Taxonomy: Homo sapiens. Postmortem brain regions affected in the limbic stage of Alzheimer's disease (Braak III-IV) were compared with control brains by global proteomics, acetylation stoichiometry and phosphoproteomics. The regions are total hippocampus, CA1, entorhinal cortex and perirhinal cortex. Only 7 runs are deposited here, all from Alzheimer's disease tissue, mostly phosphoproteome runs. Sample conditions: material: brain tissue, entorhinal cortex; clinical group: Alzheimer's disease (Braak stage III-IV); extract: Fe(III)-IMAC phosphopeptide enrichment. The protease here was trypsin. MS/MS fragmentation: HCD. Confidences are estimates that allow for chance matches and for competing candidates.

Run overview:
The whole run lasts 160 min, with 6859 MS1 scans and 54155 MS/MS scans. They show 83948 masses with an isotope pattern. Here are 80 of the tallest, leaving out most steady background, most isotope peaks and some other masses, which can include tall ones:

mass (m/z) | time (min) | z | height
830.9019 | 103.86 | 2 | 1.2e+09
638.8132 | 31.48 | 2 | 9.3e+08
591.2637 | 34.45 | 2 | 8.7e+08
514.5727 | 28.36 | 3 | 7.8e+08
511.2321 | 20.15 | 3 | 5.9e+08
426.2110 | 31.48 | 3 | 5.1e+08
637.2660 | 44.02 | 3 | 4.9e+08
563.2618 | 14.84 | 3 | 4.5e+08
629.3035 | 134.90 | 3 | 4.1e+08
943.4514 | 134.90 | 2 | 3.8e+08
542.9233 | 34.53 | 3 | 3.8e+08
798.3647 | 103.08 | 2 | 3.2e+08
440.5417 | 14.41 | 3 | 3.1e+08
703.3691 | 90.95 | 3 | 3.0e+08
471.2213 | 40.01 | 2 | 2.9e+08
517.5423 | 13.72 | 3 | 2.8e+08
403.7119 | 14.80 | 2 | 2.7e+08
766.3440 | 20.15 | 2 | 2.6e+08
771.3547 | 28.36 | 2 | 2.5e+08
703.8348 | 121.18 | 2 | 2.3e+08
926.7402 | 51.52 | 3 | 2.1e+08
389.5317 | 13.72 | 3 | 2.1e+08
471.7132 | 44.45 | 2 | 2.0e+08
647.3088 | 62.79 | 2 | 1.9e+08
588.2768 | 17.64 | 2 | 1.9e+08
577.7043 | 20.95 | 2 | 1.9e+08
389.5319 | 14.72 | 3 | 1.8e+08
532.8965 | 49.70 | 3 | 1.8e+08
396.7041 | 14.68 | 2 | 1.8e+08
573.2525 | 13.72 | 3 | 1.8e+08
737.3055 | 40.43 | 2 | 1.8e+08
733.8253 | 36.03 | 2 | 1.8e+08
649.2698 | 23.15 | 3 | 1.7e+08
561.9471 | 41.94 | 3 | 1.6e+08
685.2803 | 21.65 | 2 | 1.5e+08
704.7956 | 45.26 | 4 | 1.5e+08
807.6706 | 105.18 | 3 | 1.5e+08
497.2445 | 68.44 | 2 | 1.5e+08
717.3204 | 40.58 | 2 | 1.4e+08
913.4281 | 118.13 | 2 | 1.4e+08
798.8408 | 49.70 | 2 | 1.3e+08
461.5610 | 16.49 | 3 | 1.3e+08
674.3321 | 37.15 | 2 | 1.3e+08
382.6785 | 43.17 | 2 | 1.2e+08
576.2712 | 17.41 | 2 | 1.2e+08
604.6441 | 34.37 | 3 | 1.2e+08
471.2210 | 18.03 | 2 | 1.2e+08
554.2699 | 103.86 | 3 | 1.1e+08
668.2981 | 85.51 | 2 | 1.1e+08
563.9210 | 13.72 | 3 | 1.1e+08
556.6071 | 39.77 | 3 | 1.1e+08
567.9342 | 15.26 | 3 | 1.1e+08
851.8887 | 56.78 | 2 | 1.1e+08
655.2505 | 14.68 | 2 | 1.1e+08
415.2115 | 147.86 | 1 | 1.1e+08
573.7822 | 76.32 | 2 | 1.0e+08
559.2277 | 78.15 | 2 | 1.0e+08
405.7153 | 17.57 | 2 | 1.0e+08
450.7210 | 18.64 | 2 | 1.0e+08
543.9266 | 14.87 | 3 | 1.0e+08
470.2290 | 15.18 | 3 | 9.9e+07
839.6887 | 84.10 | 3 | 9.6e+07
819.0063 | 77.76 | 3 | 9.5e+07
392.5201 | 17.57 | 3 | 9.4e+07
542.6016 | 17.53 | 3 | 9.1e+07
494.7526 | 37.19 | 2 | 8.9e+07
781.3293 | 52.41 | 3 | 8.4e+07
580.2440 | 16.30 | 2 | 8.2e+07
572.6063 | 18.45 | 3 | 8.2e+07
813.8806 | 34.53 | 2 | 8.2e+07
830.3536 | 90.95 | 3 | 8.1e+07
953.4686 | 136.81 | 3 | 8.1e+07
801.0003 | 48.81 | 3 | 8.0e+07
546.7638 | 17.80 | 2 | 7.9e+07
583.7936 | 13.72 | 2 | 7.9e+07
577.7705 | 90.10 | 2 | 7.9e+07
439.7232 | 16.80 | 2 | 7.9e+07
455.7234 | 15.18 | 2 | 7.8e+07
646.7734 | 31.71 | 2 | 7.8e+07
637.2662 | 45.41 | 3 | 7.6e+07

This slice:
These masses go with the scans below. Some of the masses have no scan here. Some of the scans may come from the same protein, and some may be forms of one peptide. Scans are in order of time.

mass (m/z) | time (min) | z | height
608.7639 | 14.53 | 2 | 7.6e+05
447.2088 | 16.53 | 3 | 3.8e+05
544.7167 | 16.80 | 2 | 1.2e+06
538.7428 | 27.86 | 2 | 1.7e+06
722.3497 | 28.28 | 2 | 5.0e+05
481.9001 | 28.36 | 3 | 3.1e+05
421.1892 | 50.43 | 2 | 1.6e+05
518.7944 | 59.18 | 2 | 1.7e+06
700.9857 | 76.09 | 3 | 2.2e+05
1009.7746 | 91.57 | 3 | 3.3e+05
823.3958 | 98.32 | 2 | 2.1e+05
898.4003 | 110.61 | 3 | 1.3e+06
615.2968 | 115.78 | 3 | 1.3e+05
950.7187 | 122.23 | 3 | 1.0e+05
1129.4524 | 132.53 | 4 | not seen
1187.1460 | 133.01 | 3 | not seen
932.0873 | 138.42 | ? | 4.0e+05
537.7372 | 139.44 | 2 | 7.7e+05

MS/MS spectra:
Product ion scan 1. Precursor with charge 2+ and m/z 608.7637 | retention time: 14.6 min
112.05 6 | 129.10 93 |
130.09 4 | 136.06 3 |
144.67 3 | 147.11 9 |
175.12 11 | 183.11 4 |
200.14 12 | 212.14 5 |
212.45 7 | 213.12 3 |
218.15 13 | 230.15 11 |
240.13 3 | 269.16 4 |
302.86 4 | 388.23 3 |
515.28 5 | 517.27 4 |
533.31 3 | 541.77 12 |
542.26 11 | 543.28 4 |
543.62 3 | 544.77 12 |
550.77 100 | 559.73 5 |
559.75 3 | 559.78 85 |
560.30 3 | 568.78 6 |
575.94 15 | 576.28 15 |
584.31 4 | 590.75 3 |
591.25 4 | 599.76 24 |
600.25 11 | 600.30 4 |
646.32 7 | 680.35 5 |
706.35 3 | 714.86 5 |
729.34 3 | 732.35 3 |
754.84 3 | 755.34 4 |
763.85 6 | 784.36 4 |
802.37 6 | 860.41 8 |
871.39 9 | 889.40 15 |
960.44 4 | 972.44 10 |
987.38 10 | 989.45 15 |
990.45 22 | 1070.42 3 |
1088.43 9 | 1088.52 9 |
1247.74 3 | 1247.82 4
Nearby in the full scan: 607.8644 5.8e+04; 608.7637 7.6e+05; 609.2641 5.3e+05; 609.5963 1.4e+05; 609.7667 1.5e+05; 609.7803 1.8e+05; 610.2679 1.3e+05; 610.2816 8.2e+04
Explained peaks: precursor-H3PO4(2+) = 559.78, precursor-H2O(2+) = 599.76, y9-H3PO4 = 990.45, y8-H3PO4 = 889.40, precursor-NH3(2+) = 600.25, b2 = 230.15, y1 = 175.12, y8 = 987.38, y9 = 1088.43, y5 = 646.32, y7-H3PO4 = 802.37, b2-H2O = 212.14, y4 = 517.27, y9-H2O = 1070.42, b2-NH3 = 213.12, y3 = 388.23
Shortlist: {"KTSSS[Phospho]EENVR": "low, 60%", "KTSS[Phospho]SEENVR": "low, 40%"}
Protein: Metabotropic glycine receptor (GPR158, Q5T848)

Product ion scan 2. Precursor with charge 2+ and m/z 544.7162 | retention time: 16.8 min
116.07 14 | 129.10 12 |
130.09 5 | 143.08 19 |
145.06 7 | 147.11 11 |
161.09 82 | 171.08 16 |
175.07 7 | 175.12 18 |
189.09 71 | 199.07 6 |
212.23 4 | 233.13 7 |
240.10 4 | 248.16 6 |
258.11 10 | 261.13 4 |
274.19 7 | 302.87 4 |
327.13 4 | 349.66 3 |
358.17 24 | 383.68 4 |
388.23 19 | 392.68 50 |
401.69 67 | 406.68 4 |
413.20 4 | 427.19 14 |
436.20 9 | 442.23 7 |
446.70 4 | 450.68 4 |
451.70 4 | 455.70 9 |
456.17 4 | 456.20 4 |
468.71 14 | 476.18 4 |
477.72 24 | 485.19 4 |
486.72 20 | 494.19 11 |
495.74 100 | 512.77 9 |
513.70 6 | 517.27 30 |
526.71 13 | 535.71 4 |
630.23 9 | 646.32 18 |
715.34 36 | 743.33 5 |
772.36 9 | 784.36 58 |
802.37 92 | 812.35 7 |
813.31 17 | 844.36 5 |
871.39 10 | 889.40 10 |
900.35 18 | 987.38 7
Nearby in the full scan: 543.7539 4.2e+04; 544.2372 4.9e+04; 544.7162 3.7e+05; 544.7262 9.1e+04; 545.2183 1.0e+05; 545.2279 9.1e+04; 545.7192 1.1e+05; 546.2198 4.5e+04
Explained peaks: y7-H3PO4 = 802.37, a2 = 161.09, b2 = 189.09, y7-H3PO4(2+) = 401.69, y6-H3PO4 = 715.34, y4 = 517.27, y6-H3PO4(2+) = 358.17, y3 = 388.23, y5 = 646.32, y1 = 175.12, y7 = 900.35, y6 = 813.31, b2-H2O = 171.08, y8(2+) = 494.19, b3-H2O = 258.11, y8-H3PO4 = 889.40, y2 = 274.19, y8 = 987.38, int(SS) = 175.07, y8-H2O(2+) = 485.19, y7(2+) = 450.68, precursor-H2O(2+) = 535.71
Shortlist: {"TSSS[Phospho]EENVR": "high, 99%"}
Protein: Metabotropic glycine receptor (GPR158, Q5T848)

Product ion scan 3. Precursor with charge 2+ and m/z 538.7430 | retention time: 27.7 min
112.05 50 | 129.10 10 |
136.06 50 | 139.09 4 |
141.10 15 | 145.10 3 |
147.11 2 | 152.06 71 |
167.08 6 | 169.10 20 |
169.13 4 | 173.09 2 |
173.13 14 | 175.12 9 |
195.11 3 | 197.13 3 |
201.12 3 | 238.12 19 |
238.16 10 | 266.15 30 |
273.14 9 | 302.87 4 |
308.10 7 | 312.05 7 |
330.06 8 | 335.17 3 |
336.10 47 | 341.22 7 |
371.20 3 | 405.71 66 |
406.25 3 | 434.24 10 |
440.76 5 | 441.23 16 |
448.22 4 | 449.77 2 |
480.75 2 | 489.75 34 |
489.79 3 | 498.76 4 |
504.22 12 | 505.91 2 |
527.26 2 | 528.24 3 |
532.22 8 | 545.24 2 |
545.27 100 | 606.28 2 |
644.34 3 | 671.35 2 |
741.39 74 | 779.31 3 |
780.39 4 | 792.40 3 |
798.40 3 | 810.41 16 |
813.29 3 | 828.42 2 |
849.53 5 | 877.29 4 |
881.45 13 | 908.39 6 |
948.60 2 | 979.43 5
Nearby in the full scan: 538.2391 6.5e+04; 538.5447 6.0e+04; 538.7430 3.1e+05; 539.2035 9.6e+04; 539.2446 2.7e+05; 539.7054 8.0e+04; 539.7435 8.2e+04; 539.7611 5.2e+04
Explained peaks: y5 = 545.27, y7 = 741.39, y8-H3PO4(2+) = 405.71, b3 = 336.10, precursor-H3PO4(2+) = 489.75, b2 = 169.10, b3-H3PO4 = 238.12, y9-H3PO4(2+) = 441.23, y8-H3PO4 = 810.41, a2 = 141.10, y9-H3PO4 = 881.45, a5 = 504.22, b5-H3PO4 = 434.24, y1 = 175.12, y5(2+) = 273.14, b5 = 532.22, a3 = 308.10, y8 = 908.39, y9 = 979.43, int(PV-CO) = 169.13, y4 = 448.22, y6 = 644.34, y5-NH3 = 528.24, y7(2+) = 371.20, int(PV) = 197.13, b4-H3PO4 = 335.17, y5-H2O = 527.26
Shortlist: {"PAS[Phospho]PVPGSER": "high, 99%"}
Protein: GAS2-like protein 1 (GAS2L1, Q99501)

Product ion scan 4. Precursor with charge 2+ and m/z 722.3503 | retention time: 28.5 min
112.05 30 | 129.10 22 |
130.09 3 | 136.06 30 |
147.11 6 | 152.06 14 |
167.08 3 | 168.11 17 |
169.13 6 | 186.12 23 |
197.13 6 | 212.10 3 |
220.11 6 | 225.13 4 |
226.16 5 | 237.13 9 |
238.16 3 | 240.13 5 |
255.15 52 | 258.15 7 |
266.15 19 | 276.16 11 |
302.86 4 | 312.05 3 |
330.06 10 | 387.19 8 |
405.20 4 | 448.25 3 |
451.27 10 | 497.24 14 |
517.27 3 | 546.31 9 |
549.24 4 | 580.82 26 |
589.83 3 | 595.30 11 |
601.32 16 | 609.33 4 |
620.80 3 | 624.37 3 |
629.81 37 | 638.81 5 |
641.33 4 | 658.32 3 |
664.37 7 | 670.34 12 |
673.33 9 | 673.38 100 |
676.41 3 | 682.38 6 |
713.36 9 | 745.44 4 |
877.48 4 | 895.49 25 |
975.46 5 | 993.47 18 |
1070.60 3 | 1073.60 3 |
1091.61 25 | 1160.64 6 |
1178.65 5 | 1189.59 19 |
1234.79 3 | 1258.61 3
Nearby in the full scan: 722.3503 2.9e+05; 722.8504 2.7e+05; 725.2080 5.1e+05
Explained peaks: y1-H2O = 129.10, b5 = 601.32, b6-H3PO4 = 670.34, b3 = 387.19, b2 = 258.15, y1 = 147.11, b2-H2O = 240.13, y1-NH3 = 130.09
Shortlist: {"KEETIS[Phospho]QC[Carbamidomethyl]LKK": "fairly high, 90%"}
Protein: Protein phosphatase 1 regulatory subunit 42 (PPP1R42, Q7Z4L9)

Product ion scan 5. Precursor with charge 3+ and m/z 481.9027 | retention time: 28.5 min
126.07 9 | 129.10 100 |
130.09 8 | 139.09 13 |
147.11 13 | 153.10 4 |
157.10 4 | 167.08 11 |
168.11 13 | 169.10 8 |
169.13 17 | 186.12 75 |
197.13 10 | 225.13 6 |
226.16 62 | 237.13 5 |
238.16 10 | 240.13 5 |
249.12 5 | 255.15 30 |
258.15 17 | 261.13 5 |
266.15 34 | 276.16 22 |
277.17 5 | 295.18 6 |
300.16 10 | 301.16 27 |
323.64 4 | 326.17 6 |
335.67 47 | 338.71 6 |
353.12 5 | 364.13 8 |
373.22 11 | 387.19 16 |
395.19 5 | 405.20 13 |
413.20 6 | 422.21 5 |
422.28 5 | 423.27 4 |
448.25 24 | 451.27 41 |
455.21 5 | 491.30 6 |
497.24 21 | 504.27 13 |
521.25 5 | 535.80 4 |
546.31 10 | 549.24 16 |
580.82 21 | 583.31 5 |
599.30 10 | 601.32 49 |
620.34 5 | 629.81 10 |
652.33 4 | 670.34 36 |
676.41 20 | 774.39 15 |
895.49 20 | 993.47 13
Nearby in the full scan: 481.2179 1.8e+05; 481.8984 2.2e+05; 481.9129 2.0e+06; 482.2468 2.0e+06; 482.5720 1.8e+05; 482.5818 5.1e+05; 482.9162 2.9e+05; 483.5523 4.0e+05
The same neutral mass as scan 4, in a different charge state and at about the same time. Shared peaks include scan 4's b2, b3, b5 and y1.
Explained peaks: y1-H2O = 129.10, b5 = 601.32, b6-H3PO4(2+) = 335.67, b6-H3PO4 = 670.34, y4-NH3(2+) = 266.15, b5(2+) = 301.16, b2 = 258.15, b3 = 387.19, y1 = 147.11, y1-NH3 = 130.09, b2-H2O = 240.13, b5-H2O = 583.31
Shortlist: {"KEETIS[Phospho]QC[Carbamidomethyl]LKK": "high, 98%"}
Protein: Protein phosphatase 1 regulatory subunit 42 (PPP1R42, Q7Z4L9)

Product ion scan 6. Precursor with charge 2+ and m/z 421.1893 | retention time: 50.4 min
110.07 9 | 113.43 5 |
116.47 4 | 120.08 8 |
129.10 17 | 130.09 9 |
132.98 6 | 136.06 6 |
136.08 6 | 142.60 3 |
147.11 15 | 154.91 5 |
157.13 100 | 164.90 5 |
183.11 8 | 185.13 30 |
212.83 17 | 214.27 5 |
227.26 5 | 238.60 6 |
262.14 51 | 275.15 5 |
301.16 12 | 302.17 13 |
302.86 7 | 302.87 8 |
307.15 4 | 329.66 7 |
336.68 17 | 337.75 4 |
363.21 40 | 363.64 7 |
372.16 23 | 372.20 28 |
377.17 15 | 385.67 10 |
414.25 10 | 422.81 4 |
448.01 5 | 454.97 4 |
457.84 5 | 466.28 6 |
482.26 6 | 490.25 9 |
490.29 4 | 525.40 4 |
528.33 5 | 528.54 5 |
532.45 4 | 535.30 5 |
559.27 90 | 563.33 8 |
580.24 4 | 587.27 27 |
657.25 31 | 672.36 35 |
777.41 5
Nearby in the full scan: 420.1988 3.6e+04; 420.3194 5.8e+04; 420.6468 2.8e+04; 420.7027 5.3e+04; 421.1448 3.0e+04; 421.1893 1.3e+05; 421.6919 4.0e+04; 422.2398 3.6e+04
Explained peaks: a2 = 157.13, y5-H3PO4 = 559.27, y2 = 262.14, y6-H3PO4 = 672.36, y5 = 657.25, b2 = 185.13, precursor-H3PO4(2+) = 372.20, y1-H2O = 129.10, y6-H3PO4(2+) = 336.68, y3 = 377.17, y1 = 147.11, y6(2+) = 385.67, y1-NH3 = 130.09, y4 = 490.25, b5-H3PO4 = 482.26, b5 = 580.24
Shortlist: {"ALS[Phospho]LDDK": "high, 99%"}
Protein: Phosphatidylinositol polyphosphate 5-phosphatase type IV (INPP5E, Q9NRR6)

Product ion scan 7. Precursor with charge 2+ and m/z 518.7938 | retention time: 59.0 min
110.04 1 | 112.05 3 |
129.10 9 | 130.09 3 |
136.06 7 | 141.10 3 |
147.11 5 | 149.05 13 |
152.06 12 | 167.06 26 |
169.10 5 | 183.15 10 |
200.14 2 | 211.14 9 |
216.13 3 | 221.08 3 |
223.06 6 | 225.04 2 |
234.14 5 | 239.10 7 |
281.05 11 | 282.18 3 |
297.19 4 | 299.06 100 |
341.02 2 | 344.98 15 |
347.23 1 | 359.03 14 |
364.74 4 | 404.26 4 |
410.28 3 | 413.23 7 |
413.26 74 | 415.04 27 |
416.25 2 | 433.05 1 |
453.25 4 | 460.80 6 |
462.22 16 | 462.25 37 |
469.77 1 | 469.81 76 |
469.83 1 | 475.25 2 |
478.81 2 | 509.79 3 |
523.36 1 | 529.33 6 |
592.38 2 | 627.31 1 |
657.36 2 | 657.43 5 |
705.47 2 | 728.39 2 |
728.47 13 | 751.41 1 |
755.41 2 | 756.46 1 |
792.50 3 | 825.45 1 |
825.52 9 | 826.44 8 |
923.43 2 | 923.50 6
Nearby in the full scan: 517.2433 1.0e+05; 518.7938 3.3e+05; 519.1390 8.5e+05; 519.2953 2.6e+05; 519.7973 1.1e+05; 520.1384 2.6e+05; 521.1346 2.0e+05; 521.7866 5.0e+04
Explained peaks: precursor-H3PO4(2+) = 469.81, y8-H3PO4(2+) = 413.26, y8(2+) = 462.25, y7-H3PO4 = 728.47, a2 = 183.15, y1-H2O = 129.10, b2 = 211.14, y8-H3PO4 = 825.52, y7 = 826.44, y8 = 923.50, y5-H3PO4 = 529.33, y1 = 147.11, y6-H3PO4 = 657.43, int(PA) = 169.10, y2 = 234.14, y7-H3PO4(2+) = 364.74, y8-H2O(2+) = 453.25, int(PAK) = 297.19, y1-NH3 = 130.09, int(PA-CO) = 141.10, b4 = 410.28, b3 = 282.18, y2-H2O = 216.13, b8-H3PO4 = 792.50, precursor-H2O(2+) = 509.79, b6-H3PO4 = 592.38, b7-H3PO4 = 705.47, y6 = 755.41, y4-H3PO4 = 416.25, int(AK) = 200.14, y5 = 627.31, y3 = 347.23, b5 = 523.36
Shortlist: {"LPAKLS[Phospho]ISK": "high, 99%"}
Protein: Caveolae-associated protein 1 (CAVIN1, Q6NZI2)

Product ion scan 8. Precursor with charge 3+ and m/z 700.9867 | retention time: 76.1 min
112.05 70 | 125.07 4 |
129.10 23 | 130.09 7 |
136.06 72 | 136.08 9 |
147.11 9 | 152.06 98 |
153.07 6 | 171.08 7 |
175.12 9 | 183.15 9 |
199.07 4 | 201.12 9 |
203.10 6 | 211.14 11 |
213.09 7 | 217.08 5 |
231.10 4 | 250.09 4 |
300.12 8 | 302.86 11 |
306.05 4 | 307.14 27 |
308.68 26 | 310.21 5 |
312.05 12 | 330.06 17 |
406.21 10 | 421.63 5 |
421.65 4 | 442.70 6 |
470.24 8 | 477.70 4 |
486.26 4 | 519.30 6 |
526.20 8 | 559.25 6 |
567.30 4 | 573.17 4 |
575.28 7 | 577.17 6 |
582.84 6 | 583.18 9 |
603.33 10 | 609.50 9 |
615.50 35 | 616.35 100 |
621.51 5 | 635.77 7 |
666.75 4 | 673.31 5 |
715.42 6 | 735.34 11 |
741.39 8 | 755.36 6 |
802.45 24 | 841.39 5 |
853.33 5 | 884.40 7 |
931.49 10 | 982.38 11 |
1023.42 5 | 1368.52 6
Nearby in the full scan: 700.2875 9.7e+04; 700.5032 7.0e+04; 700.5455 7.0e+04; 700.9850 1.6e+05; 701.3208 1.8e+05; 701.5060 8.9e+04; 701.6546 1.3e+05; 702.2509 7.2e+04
Explained peaks: y5 = 616.35, y2 = 307.14, y5(2+) = 308.68, y7 = 802.45, y1-H2O = 129.10, b8 = 982.38, y3 = 406.21, y8 = 931.49, y1 = 147.11, int(PLVC[Carbamidomethyl]) = 470.24, b9-H2O(2+) = 526.20, b8-H3PO4 = 884.40, y1-NH3 = 130.09, y6 = 715.42, b12-H2O = 1368.52, b8-H3PO4(2+) = 442.70, y4 = 519.30, b7-H3PO4 = 755.36, int(VPL) = 310.21, b7 = 853.33, b4 = 486.26
Shortlist: {"LKEDS[Phospho]EAESTESVPLVC[Carbamidomethyl]K": "high, 99%"}
Protein: Metabotropic glycine receptor (GPR158, Q5T848)

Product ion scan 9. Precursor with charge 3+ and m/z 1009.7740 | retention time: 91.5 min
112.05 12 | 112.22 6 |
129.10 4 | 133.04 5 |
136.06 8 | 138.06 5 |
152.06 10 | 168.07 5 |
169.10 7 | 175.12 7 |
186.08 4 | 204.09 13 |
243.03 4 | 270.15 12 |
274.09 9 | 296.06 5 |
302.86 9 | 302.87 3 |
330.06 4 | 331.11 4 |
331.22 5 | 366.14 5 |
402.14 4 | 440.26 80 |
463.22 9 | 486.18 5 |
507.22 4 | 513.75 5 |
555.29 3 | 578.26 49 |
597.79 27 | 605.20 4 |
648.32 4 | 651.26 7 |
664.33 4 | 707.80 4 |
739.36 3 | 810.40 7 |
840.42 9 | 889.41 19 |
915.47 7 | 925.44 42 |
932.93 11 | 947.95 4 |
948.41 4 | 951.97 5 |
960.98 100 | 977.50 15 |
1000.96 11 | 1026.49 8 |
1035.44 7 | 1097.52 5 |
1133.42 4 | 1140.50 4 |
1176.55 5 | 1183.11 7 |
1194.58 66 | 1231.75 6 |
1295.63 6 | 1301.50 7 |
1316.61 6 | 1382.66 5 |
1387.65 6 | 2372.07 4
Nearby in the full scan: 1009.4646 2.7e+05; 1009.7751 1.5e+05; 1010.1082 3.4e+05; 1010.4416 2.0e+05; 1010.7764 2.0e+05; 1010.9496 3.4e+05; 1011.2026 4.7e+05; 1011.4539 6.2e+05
Explained peaks: y4 = 440.26, y12 = 1194.58, b7-H3PO4 = 578.26, y9 = 925.44, y12(2+) = 597.79, int(TPA) = 270.15, y9(2+) = 463.22, y10 = 1026.49, b14 = 1301.50, int(AP) = 169.10, b12-H3PO4 = 1035.44, y1 = 175.12, y13 = 1295.63, b16-H3PO4 = 1387.65, b15-H3PO4 = 1316.61, y10(2+) = 513.75, y24(2+) = 1176.55, b3 = 296.06, C(cam) immonium = 133.04, y11 = 1097.52, y14 = 1382.66, int(PSGED) = 486.18, y13(2+) = 648.32, b6-H3PO4 = 507.22, b6 = 605.20, b12 = 1133.42, b11-H3PO4 = 948.41, y19(2+) = 947.95, y5 = 555.29
Shortlist: {"AGS[Phospho]PPDAPGSESPALAC[Carbamidomethyl]STPATPSGEDPPAR": "high, 99%"}
Protein: Phosphatidylinositol polyphosphate 5-phosphatase type IV (INPP5E, Q9NRR6)

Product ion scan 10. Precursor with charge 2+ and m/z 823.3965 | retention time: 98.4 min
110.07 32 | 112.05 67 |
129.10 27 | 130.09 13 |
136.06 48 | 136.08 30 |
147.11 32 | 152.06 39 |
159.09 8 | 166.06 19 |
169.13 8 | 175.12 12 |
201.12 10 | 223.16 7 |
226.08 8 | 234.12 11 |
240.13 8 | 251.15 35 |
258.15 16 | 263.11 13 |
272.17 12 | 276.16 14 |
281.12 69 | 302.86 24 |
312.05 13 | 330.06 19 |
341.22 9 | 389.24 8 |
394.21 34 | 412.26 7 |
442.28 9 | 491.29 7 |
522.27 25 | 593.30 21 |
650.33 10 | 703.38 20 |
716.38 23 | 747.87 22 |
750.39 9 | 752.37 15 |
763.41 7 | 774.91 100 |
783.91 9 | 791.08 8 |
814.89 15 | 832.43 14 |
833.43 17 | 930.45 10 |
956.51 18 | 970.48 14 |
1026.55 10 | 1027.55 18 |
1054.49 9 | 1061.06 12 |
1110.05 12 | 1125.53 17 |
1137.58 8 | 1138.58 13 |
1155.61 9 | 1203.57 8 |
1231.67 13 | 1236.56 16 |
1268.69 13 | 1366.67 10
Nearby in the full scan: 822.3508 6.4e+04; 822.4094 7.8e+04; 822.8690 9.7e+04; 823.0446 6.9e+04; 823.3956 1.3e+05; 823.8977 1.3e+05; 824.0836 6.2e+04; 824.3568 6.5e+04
Explained peaks: b2 = 281.12, b3 = 394.21, H immonium = 110.07, y1 = 147.11, y1-H2O = 129.10, b4 = 522.27, y6 = 716.38, b5 = 593.30, y2-H2O = 258.15, y2 = 276.16, b8-H3PO4 = 832.43, b2-H2O = 263.11, y1-NH3 = 130.09, y10-H3PO4 = 1026.55, b6 = 650.33, y3 = 389.24, b7 = 763.41
Shortlist: {"[Acetyl]-THLQAGLS[Phospho]PETLEK": "low, 50%", "[Acetyl]-THLQAGLS[Phospho]PETIEK": "low, 50%"}
Protein: Clavesin-1 (CLVS1, Q8IUQ0) (or a close relative)

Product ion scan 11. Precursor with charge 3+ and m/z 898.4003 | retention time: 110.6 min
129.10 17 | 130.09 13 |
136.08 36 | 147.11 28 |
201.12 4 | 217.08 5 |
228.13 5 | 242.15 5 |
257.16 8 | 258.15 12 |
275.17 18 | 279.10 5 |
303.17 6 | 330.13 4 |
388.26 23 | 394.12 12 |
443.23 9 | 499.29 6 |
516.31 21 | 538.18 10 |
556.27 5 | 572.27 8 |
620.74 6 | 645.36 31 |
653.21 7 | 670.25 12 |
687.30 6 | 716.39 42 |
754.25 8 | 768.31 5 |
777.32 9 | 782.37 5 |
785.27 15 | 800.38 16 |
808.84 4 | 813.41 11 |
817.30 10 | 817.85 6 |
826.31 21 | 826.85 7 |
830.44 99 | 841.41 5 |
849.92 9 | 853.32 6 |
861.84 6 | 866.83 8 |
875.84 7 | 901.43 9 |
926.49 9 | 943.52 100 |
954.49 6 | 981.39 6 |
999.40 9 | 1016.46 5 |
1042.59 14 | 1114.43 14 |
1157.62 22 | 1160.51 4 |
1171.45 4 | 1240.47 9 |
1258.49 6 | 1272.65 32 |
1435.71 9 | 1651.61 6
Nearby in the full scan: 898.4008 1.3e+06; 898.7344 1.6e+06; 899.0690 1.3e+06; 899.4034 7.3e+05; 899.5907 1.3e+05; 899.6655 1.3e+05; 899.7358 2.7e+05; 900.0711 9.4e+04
Explained peaks: y8 = 943.52, y7 = 830.44, y6 = 716.39, Y immonium = 136.08, y11 = 1272.65, y5 = 645.36, y1 = 147.11, y3 = 388.26, y10 = 1157.62, y4 = 516.31, b15(2+) = 826.31, y2 = 275.17, y1-H2O = 129.10, b8-H3PO4 = 800.38, b7 = 785.27, b10 = 1114.43, y9 = 1042.59, y1-NH3 = 130.09, int(YDD) = 394.12, y2-NH3 = 258.15, b6 = 670.25, y7-NH3 = 813.41, b15-H2O(2+) = 817.30, b12-H2O = 1240.47, b5-H3PO4 = 443.23, y12 = 1435.71, b9-H3PO4 = 901.43, b9 = 999.40, y8-NH3 = 926.49, b15-H3PO4(2+) = 777.32, b16-H2O(2+) = 866.83, y2-H2O = 257.16, b6-H3PO4 = 572.27, b16-H3PO4(2+) = 826.85, b16(2+) = 875.84, b3 = 303.17, b15 = 1651.61, y4-NH3 = 499.29, b9-H2O = 981.39, b12-H2O(2+) = 620.74, b12 = 1258.49, b7-H3PO4 = 687.30, int(YD) = 279.10, int(LN) = 228.13, int(TD) = 217.08, int(QL) = 242.15, b10-H3PO4 = 1016.46, int(DDV) = 330.13, b12-H3PO4 = 1160.51, b11 = 1171.45
Shortlist: {"SSKS[Phospho]AEDLTDGSYDDVLNAEQLQK": "fairly high, 85%", "SS[Phospho]KSAEDLTDGSYDDVLNAEQLQK": "very low, 10%"}
Protein: Isoform 2 of Armadillo repeat-containing protein 10 (ARMC10, Q8N2F6-2) (or a close relative)

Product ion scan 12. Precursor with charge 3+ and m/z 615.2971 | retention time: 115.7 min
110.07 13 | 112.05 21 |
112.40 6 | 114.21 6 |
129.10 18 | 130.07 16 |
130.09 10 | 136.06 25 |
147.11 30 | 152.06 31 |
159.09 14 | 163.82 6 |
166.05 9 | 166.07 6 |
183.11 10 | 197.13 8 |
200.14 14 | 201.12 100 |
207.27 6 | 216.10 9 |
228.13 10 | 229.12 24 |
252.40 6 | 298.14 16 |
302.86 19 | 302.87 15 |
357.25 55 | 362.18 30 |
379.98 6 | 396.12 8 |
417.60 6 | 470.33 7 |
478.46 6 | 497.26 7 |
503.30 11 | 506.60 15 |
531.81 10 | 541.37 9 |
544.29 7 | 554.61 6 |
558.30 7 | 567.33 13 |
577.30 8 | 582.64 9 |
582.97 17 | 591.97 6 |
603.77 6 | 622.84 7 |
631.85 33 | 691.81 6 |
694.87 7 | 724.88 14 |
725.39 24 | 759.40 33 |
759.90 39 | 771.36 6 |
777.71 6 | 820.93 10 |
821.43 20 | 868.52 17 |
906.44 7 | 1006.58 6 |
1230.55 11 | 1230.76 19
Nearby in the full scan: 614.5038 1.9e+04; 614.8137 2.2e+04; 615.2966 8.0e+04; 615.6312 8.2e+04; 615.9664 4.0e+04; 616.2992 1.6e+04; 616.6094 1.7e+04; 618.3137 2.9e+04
Explained peaks: a2 = 201.12, y3 = 357.25, y15-H3PO4(2+) 13C = 759.90, y15-H3PO4(2+) = 759.40, y13(2+) = 631.85, y1 = 147.11, y14(2+) 13C = 725.39, b2 = 229.12, y1-H2O = 129.10, y9 = 868.52, precursor-H3PO4(3+) 13C = 582.97, b3-H3PO4 = 298.14, W immonium = 159.09, y14(2+) = 724.88, H immonium = 110.07, y12(2+) = 567.33, y10(2+) = 503.30, y11(2+) = 531.81, y1-NH3 = 130.09, y5 = 541.37, precursor-H3PO4(3+) = 582.64, b3 = 396.12, y4 = 470.33, y13-H2O(2+) = 622.84
Shortlist: {"DLS[Phospho]WEAGHGGNVALPLK": "high, 99%"}
Protein: Tyrosine-protein kinase STYK1 (STYK1, Q6J9G0)

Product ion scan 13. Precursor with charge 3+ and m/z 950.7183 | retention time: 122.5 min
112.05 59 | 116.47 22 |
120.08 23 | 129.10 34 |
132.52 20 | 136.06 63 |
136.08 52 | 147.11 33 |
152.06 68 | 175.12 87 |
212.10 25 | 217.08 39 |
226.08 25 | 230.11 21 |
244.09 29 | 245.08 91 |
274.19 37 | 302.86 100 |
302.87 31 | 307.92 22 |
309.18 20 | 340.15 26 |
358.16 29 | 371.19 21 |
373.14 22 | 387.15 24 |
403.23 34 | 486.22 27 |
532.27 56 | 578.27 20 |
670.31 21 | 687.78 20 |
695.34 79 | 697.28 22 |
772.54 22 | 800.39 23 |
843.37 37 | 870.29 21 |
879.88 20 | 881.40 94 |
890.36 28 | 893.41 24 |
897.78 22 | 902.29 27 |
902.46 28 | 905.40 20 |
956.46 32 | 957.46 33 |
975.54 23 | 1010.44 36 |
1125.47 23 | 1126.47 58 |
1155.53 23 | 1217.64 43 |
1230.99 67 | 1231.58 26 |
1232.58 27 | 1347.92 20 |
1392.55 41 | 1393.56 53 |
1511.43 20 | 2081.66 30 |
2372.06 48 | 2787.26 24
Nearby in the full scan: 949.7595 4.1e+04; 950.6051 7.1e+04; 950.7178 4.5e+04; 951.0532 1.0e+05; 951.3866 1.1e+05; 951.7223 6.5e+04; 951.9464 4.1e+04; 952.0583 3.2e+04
Explained peaks: y7 = 881.40, b2 = 245.08, y1 = 175.12, y5 = 695.34, y4 = 532.27, Y immonium = 136.08, a2 = 217.08, b7 = 843.37, y2 = 274.19, y8 = 1010.44, y3 = 403.23, b8 13C = 957.46, b8 = 956.46, b3 = 358.16, int(ELNE) = 486.22, b3-H2O = 340.15, int(QEE) = 387.15, y9 = 1125.47, int(NEE) = 373.14, int(IQE) = 371.19
Shortlist: {"DELNEELIQEESS[Phospho]EDEGEYEEVR": "low, 55%", "DELNEELIQEES[Phospho]SEDEGEYEEVR": "low, 45%"}
Protein: Ribosome quality control complex subunit NEMF (NEMF, O60524)

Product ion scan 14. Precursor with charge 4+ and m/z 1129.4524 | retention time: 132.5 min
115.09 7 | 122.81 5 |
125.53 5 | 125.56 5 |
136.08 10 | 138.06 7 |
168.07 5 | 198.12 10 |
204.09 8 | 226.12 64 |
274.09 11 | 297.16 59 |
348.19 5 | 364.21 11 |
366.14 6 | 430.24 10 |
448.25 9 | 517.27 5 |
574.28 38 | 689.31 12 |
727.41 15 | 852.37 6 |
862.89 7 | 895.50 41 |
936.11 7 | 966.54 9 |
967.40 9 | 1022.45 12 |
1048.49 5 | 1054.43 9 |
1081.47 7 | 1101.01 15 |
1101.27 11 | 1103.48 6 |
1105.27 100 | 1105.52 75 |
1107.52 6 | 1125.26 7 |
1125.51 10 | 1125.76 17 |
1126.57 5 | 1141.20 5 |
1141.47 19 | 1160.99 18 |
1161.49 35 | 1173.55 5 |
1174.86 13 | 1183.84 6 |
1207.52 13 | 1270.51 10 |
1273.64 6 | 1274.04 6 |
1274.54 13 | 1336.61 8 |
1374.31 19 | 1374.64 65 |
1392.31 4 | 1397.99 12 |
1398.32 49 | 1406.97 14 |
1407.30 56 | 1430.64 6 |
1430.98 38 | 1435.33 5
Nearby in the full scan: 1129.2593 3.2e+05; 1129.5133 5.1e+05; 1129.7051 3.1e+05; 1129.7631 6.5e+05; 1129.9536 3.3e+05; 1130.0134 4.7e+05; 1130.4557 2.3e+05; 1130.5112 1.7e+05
Explained peaks: y5 = 574.28, b19(2+) 13C = 1161.49, y10 = 1141.47, b19(2+) = 1160.99, b21(2+) 13C = 1274.54, y6 = 689.31, Y immonium = 136.08, y11 = 1270.51, y9 = 1054.43, y8 = 967.40, b21(2+) = 1274.04, b18(2+) = 1103.48, y7 = 852.37, y3 = 348.19
Shortlist: {"LDHVNIVHYNGC[Carbamidomethyl]WDGFDYDPETSDDS[Phospho]LESSDYDPENSK": "low, 45%", "LDHVNIVHYNGC[Carbamidomethyl]WDGFDYDPETS[Phospho]DDSLESSDYDPENSK": "very low, 25%", "LDHVNIVHYNGC[Carbamidomethyl]WDGFDYDPET[Phospho]SDDSLESSDYDPENSK": "very low, 15%", "something else": "very low, 15%"}
Protein: Interferon-induced, double-stranded RNA-activated protein kinase (EIF2AK2, P19525)

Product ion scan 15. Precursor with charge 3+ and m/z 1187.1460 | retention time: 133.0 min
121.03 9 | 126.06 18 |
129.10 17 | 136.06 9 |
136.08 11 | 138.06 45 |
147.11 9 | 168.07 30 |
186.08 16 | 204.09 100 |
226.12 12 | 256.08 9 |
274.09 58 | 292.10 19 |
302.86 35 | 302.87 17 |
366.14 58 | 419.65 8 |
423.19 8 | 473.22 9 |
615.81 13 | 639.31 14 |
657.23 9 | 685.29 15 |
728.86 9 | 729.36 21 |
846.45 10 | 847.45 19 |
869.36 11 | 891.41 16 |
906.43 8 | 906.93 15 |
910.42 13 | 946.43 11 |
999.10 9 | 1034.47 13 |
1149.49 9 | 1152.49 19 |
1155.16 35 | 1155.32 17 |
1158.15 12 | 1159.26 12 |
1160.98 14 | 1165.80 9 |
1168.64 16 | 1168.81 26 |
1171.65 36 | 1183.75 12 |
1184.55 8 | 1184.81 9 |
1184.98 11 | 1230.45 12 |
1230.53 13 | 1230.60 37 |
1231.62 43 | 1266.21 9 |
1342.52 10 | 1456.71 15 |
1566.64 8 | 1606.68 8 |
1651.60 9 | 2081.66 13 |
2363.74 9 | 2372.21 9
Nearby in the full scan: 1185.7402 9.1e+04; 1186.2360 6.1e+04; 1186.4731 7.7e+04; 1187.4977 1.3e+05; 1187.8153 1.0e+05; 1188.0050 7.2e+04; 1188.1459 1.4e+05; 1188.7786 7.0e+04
Explained peaks: y11 13C = 1231.62, y11 = 1230.60, b3-H2O = 292.10, y17(2+) 13C = 906.93, y13 = 1456.71, b6 = 685.29, y11(2+) = 615.81, y7 = 846.45, y13(2+) = 728.86, y17(2+) = 906.43
Shortlist: {"DHGFEVASTS[Phospho]PEDES[Phospho]PGSNPEPDATPFQEGLR": "very low, 20%", "DHGFEVAS[Phospho]TS[Phospho]PEDESPGSNPEPDATPFQEGLR": "very low, 15%", "DHGFEVAS[Phospho]TSPEDES[Phospho]PGSNPEPDATPFQEGLR": "very low, 10%", "DHGFEVAST[Phospho]S[Phospho]PEDESPGSNPEPDATPFQEGLR": "very low, 5%", "something else": "low, 50%"}
Protein: Caspase-9 (CASP9, P55211), if the peptide is right

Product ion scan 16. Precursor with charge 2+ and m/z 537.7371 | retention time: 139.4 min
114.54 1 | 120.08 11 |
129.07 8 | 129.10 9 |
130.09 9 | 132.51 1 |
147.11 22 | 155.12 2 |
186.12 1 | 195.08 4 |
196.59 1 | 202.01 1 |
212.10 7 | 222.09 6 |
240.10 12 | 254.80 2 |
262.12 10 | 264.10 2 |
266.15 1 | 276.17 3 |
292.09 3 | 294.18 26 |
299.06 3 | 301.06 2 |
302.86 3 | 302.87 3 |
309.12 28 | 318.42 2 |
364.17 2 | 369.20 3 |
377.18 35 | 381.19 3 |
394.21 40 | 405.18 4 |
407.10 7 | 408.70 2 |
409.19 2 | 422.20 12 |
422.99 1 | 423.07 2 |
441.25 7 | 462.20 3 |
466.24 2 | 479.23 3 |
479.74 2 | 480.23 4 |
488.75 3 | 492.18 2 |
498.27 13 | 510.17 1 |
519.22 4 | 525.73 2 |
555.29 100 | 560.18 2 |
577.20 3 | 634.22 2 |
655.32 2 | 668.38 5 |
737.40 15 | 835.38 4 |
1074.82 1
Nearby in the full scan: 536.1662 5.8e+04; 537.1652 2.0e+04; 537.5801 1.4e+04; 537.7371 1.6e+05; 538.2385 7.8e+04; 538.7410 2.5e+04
Explained peaks: y5 = 555.29, b3-H3PO4 = 309.12, y2 = 294.18, y1 = 147.11, y7-H3PO4 = 737.40, y4 = 498.27, b2 = 240.10, b4-H3PO4 = 422.20, F immonium = 120.08, int(GGF) = 262.12, y1-NH3 = 130.09, y1-H2O = 129.10, b3 = 407.10, a2 = 212.10, y3 = 441.25, b2-H2O = 222.09, y6 = 668.38, y7 = 835.38, b5 = 577.20, b5-H3PO4 = 479.23, precursor-H3PO4(2+) = 488.75, y2-H2O = 276.17, y7-H3PO4(2+) = 369.20, b5-NH3 = 560.18, b6 = 634.22, y7-H2O(2+) = 409.19
Shortlist: {"[Gln->pyro-Glu]-QQS[Phospho]LGGFFK": "high, 99%"}
Protein: Isoform 2 of Breast carcinoma-amplified sequence 1 (BCAS1, O75363-2) (or a close relative)

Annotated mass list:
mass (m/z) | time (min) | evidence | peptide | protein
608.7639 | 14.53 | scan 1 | KTSSS[Phospho]EENVR (site uncertain) | GPR158
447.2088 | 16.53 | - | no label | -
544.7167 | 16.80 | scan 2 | TSSS[Phospho]EENVR | GPR158
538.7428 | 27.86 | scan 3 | PAS[Phospho]PVPGSER | GAS2L1
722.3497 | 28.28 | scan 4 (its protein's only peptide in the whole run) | KEETIS[Phospho]QC[Carbamidomethyl]LKK | PPP1R42 (rests on one peptide)
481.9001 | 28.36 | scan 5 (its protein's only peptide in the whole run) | KEETIS[Phospho]QC[Carbamidomethyl]LKK | PPP1R42 (rests on one peptide)
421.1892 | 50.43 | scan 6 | ALS[Phospho]LDDK | INPP5E
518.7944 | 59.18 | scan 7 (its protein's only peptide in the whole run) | LPAKLS[Phospho]ISK | CAVIN1 (rests on one peptide)
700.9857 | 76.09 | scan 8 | LKEDS[Phospho]EAESTESVPLVC[Carbamidomethyl]K | GPR158
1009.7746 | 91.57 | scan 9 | AGS[Phospho]PPDAPGSESPALAC[Carbamidomethyl]STPATPSGEDPPAR | INPP5E
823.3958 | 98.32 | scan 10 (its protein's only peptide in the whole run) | [Acetyl]-THLQAGLS[Phospho]PETLEK (I or L uncertain) | CLVS1 (or a close relative) (rests on one peptide)
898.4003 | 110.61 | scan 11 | SSKS[Phospho]AEDLTDGSYDDVLNAEQLQK (site uncertain) | ARMC10 (or a close relative)
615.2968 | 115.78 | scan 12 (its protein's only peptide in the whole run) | DLS[Phospho]WEAGHGGNVALPLK | STYK1 (rests on one peptide)
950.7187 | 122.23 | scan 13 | DELNEELIQEESS[Phospho]EDEGEYEEVR (site uncertain) | NEMF
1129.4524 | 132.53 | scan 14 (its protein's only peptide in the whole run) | LDHVNIVHYNGC[Carbamidomethyl]WDGFDYDPETSDDS[Phospho]LESSDYDPENSK (site uncertain) | EIF2AK2 (rests on one peptide)
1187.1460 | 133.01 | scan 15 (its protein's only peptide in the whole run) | DHGFEVASTS[Phospho]PEDES[Phospho]PGSNPEPDATPFQEGLR (only a guess) | CASP9, if the peptide is right (rests on one peptide)
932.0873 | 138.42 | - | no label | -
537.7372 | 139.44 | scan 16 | [Gln->pyro-Glu]-QQS[Phospho]LGGFFK | BCAS1 (or a close relative)

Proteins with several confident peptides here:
- Scans 1, 2 and 8: 3 peptides of Metabotropic glycine receptor (GPR158, Q5T848). These scans cover residues 861-878 and 1143-1152 of its 1215 residues.
- Scans 6 and 9: 2 peptides of Phosphatidylinositol polyphosphate 5-phosphatase type IV (INPP5E, Q9NRR6). These scans cover residues 36-66 and 83-89 of its 644 residues.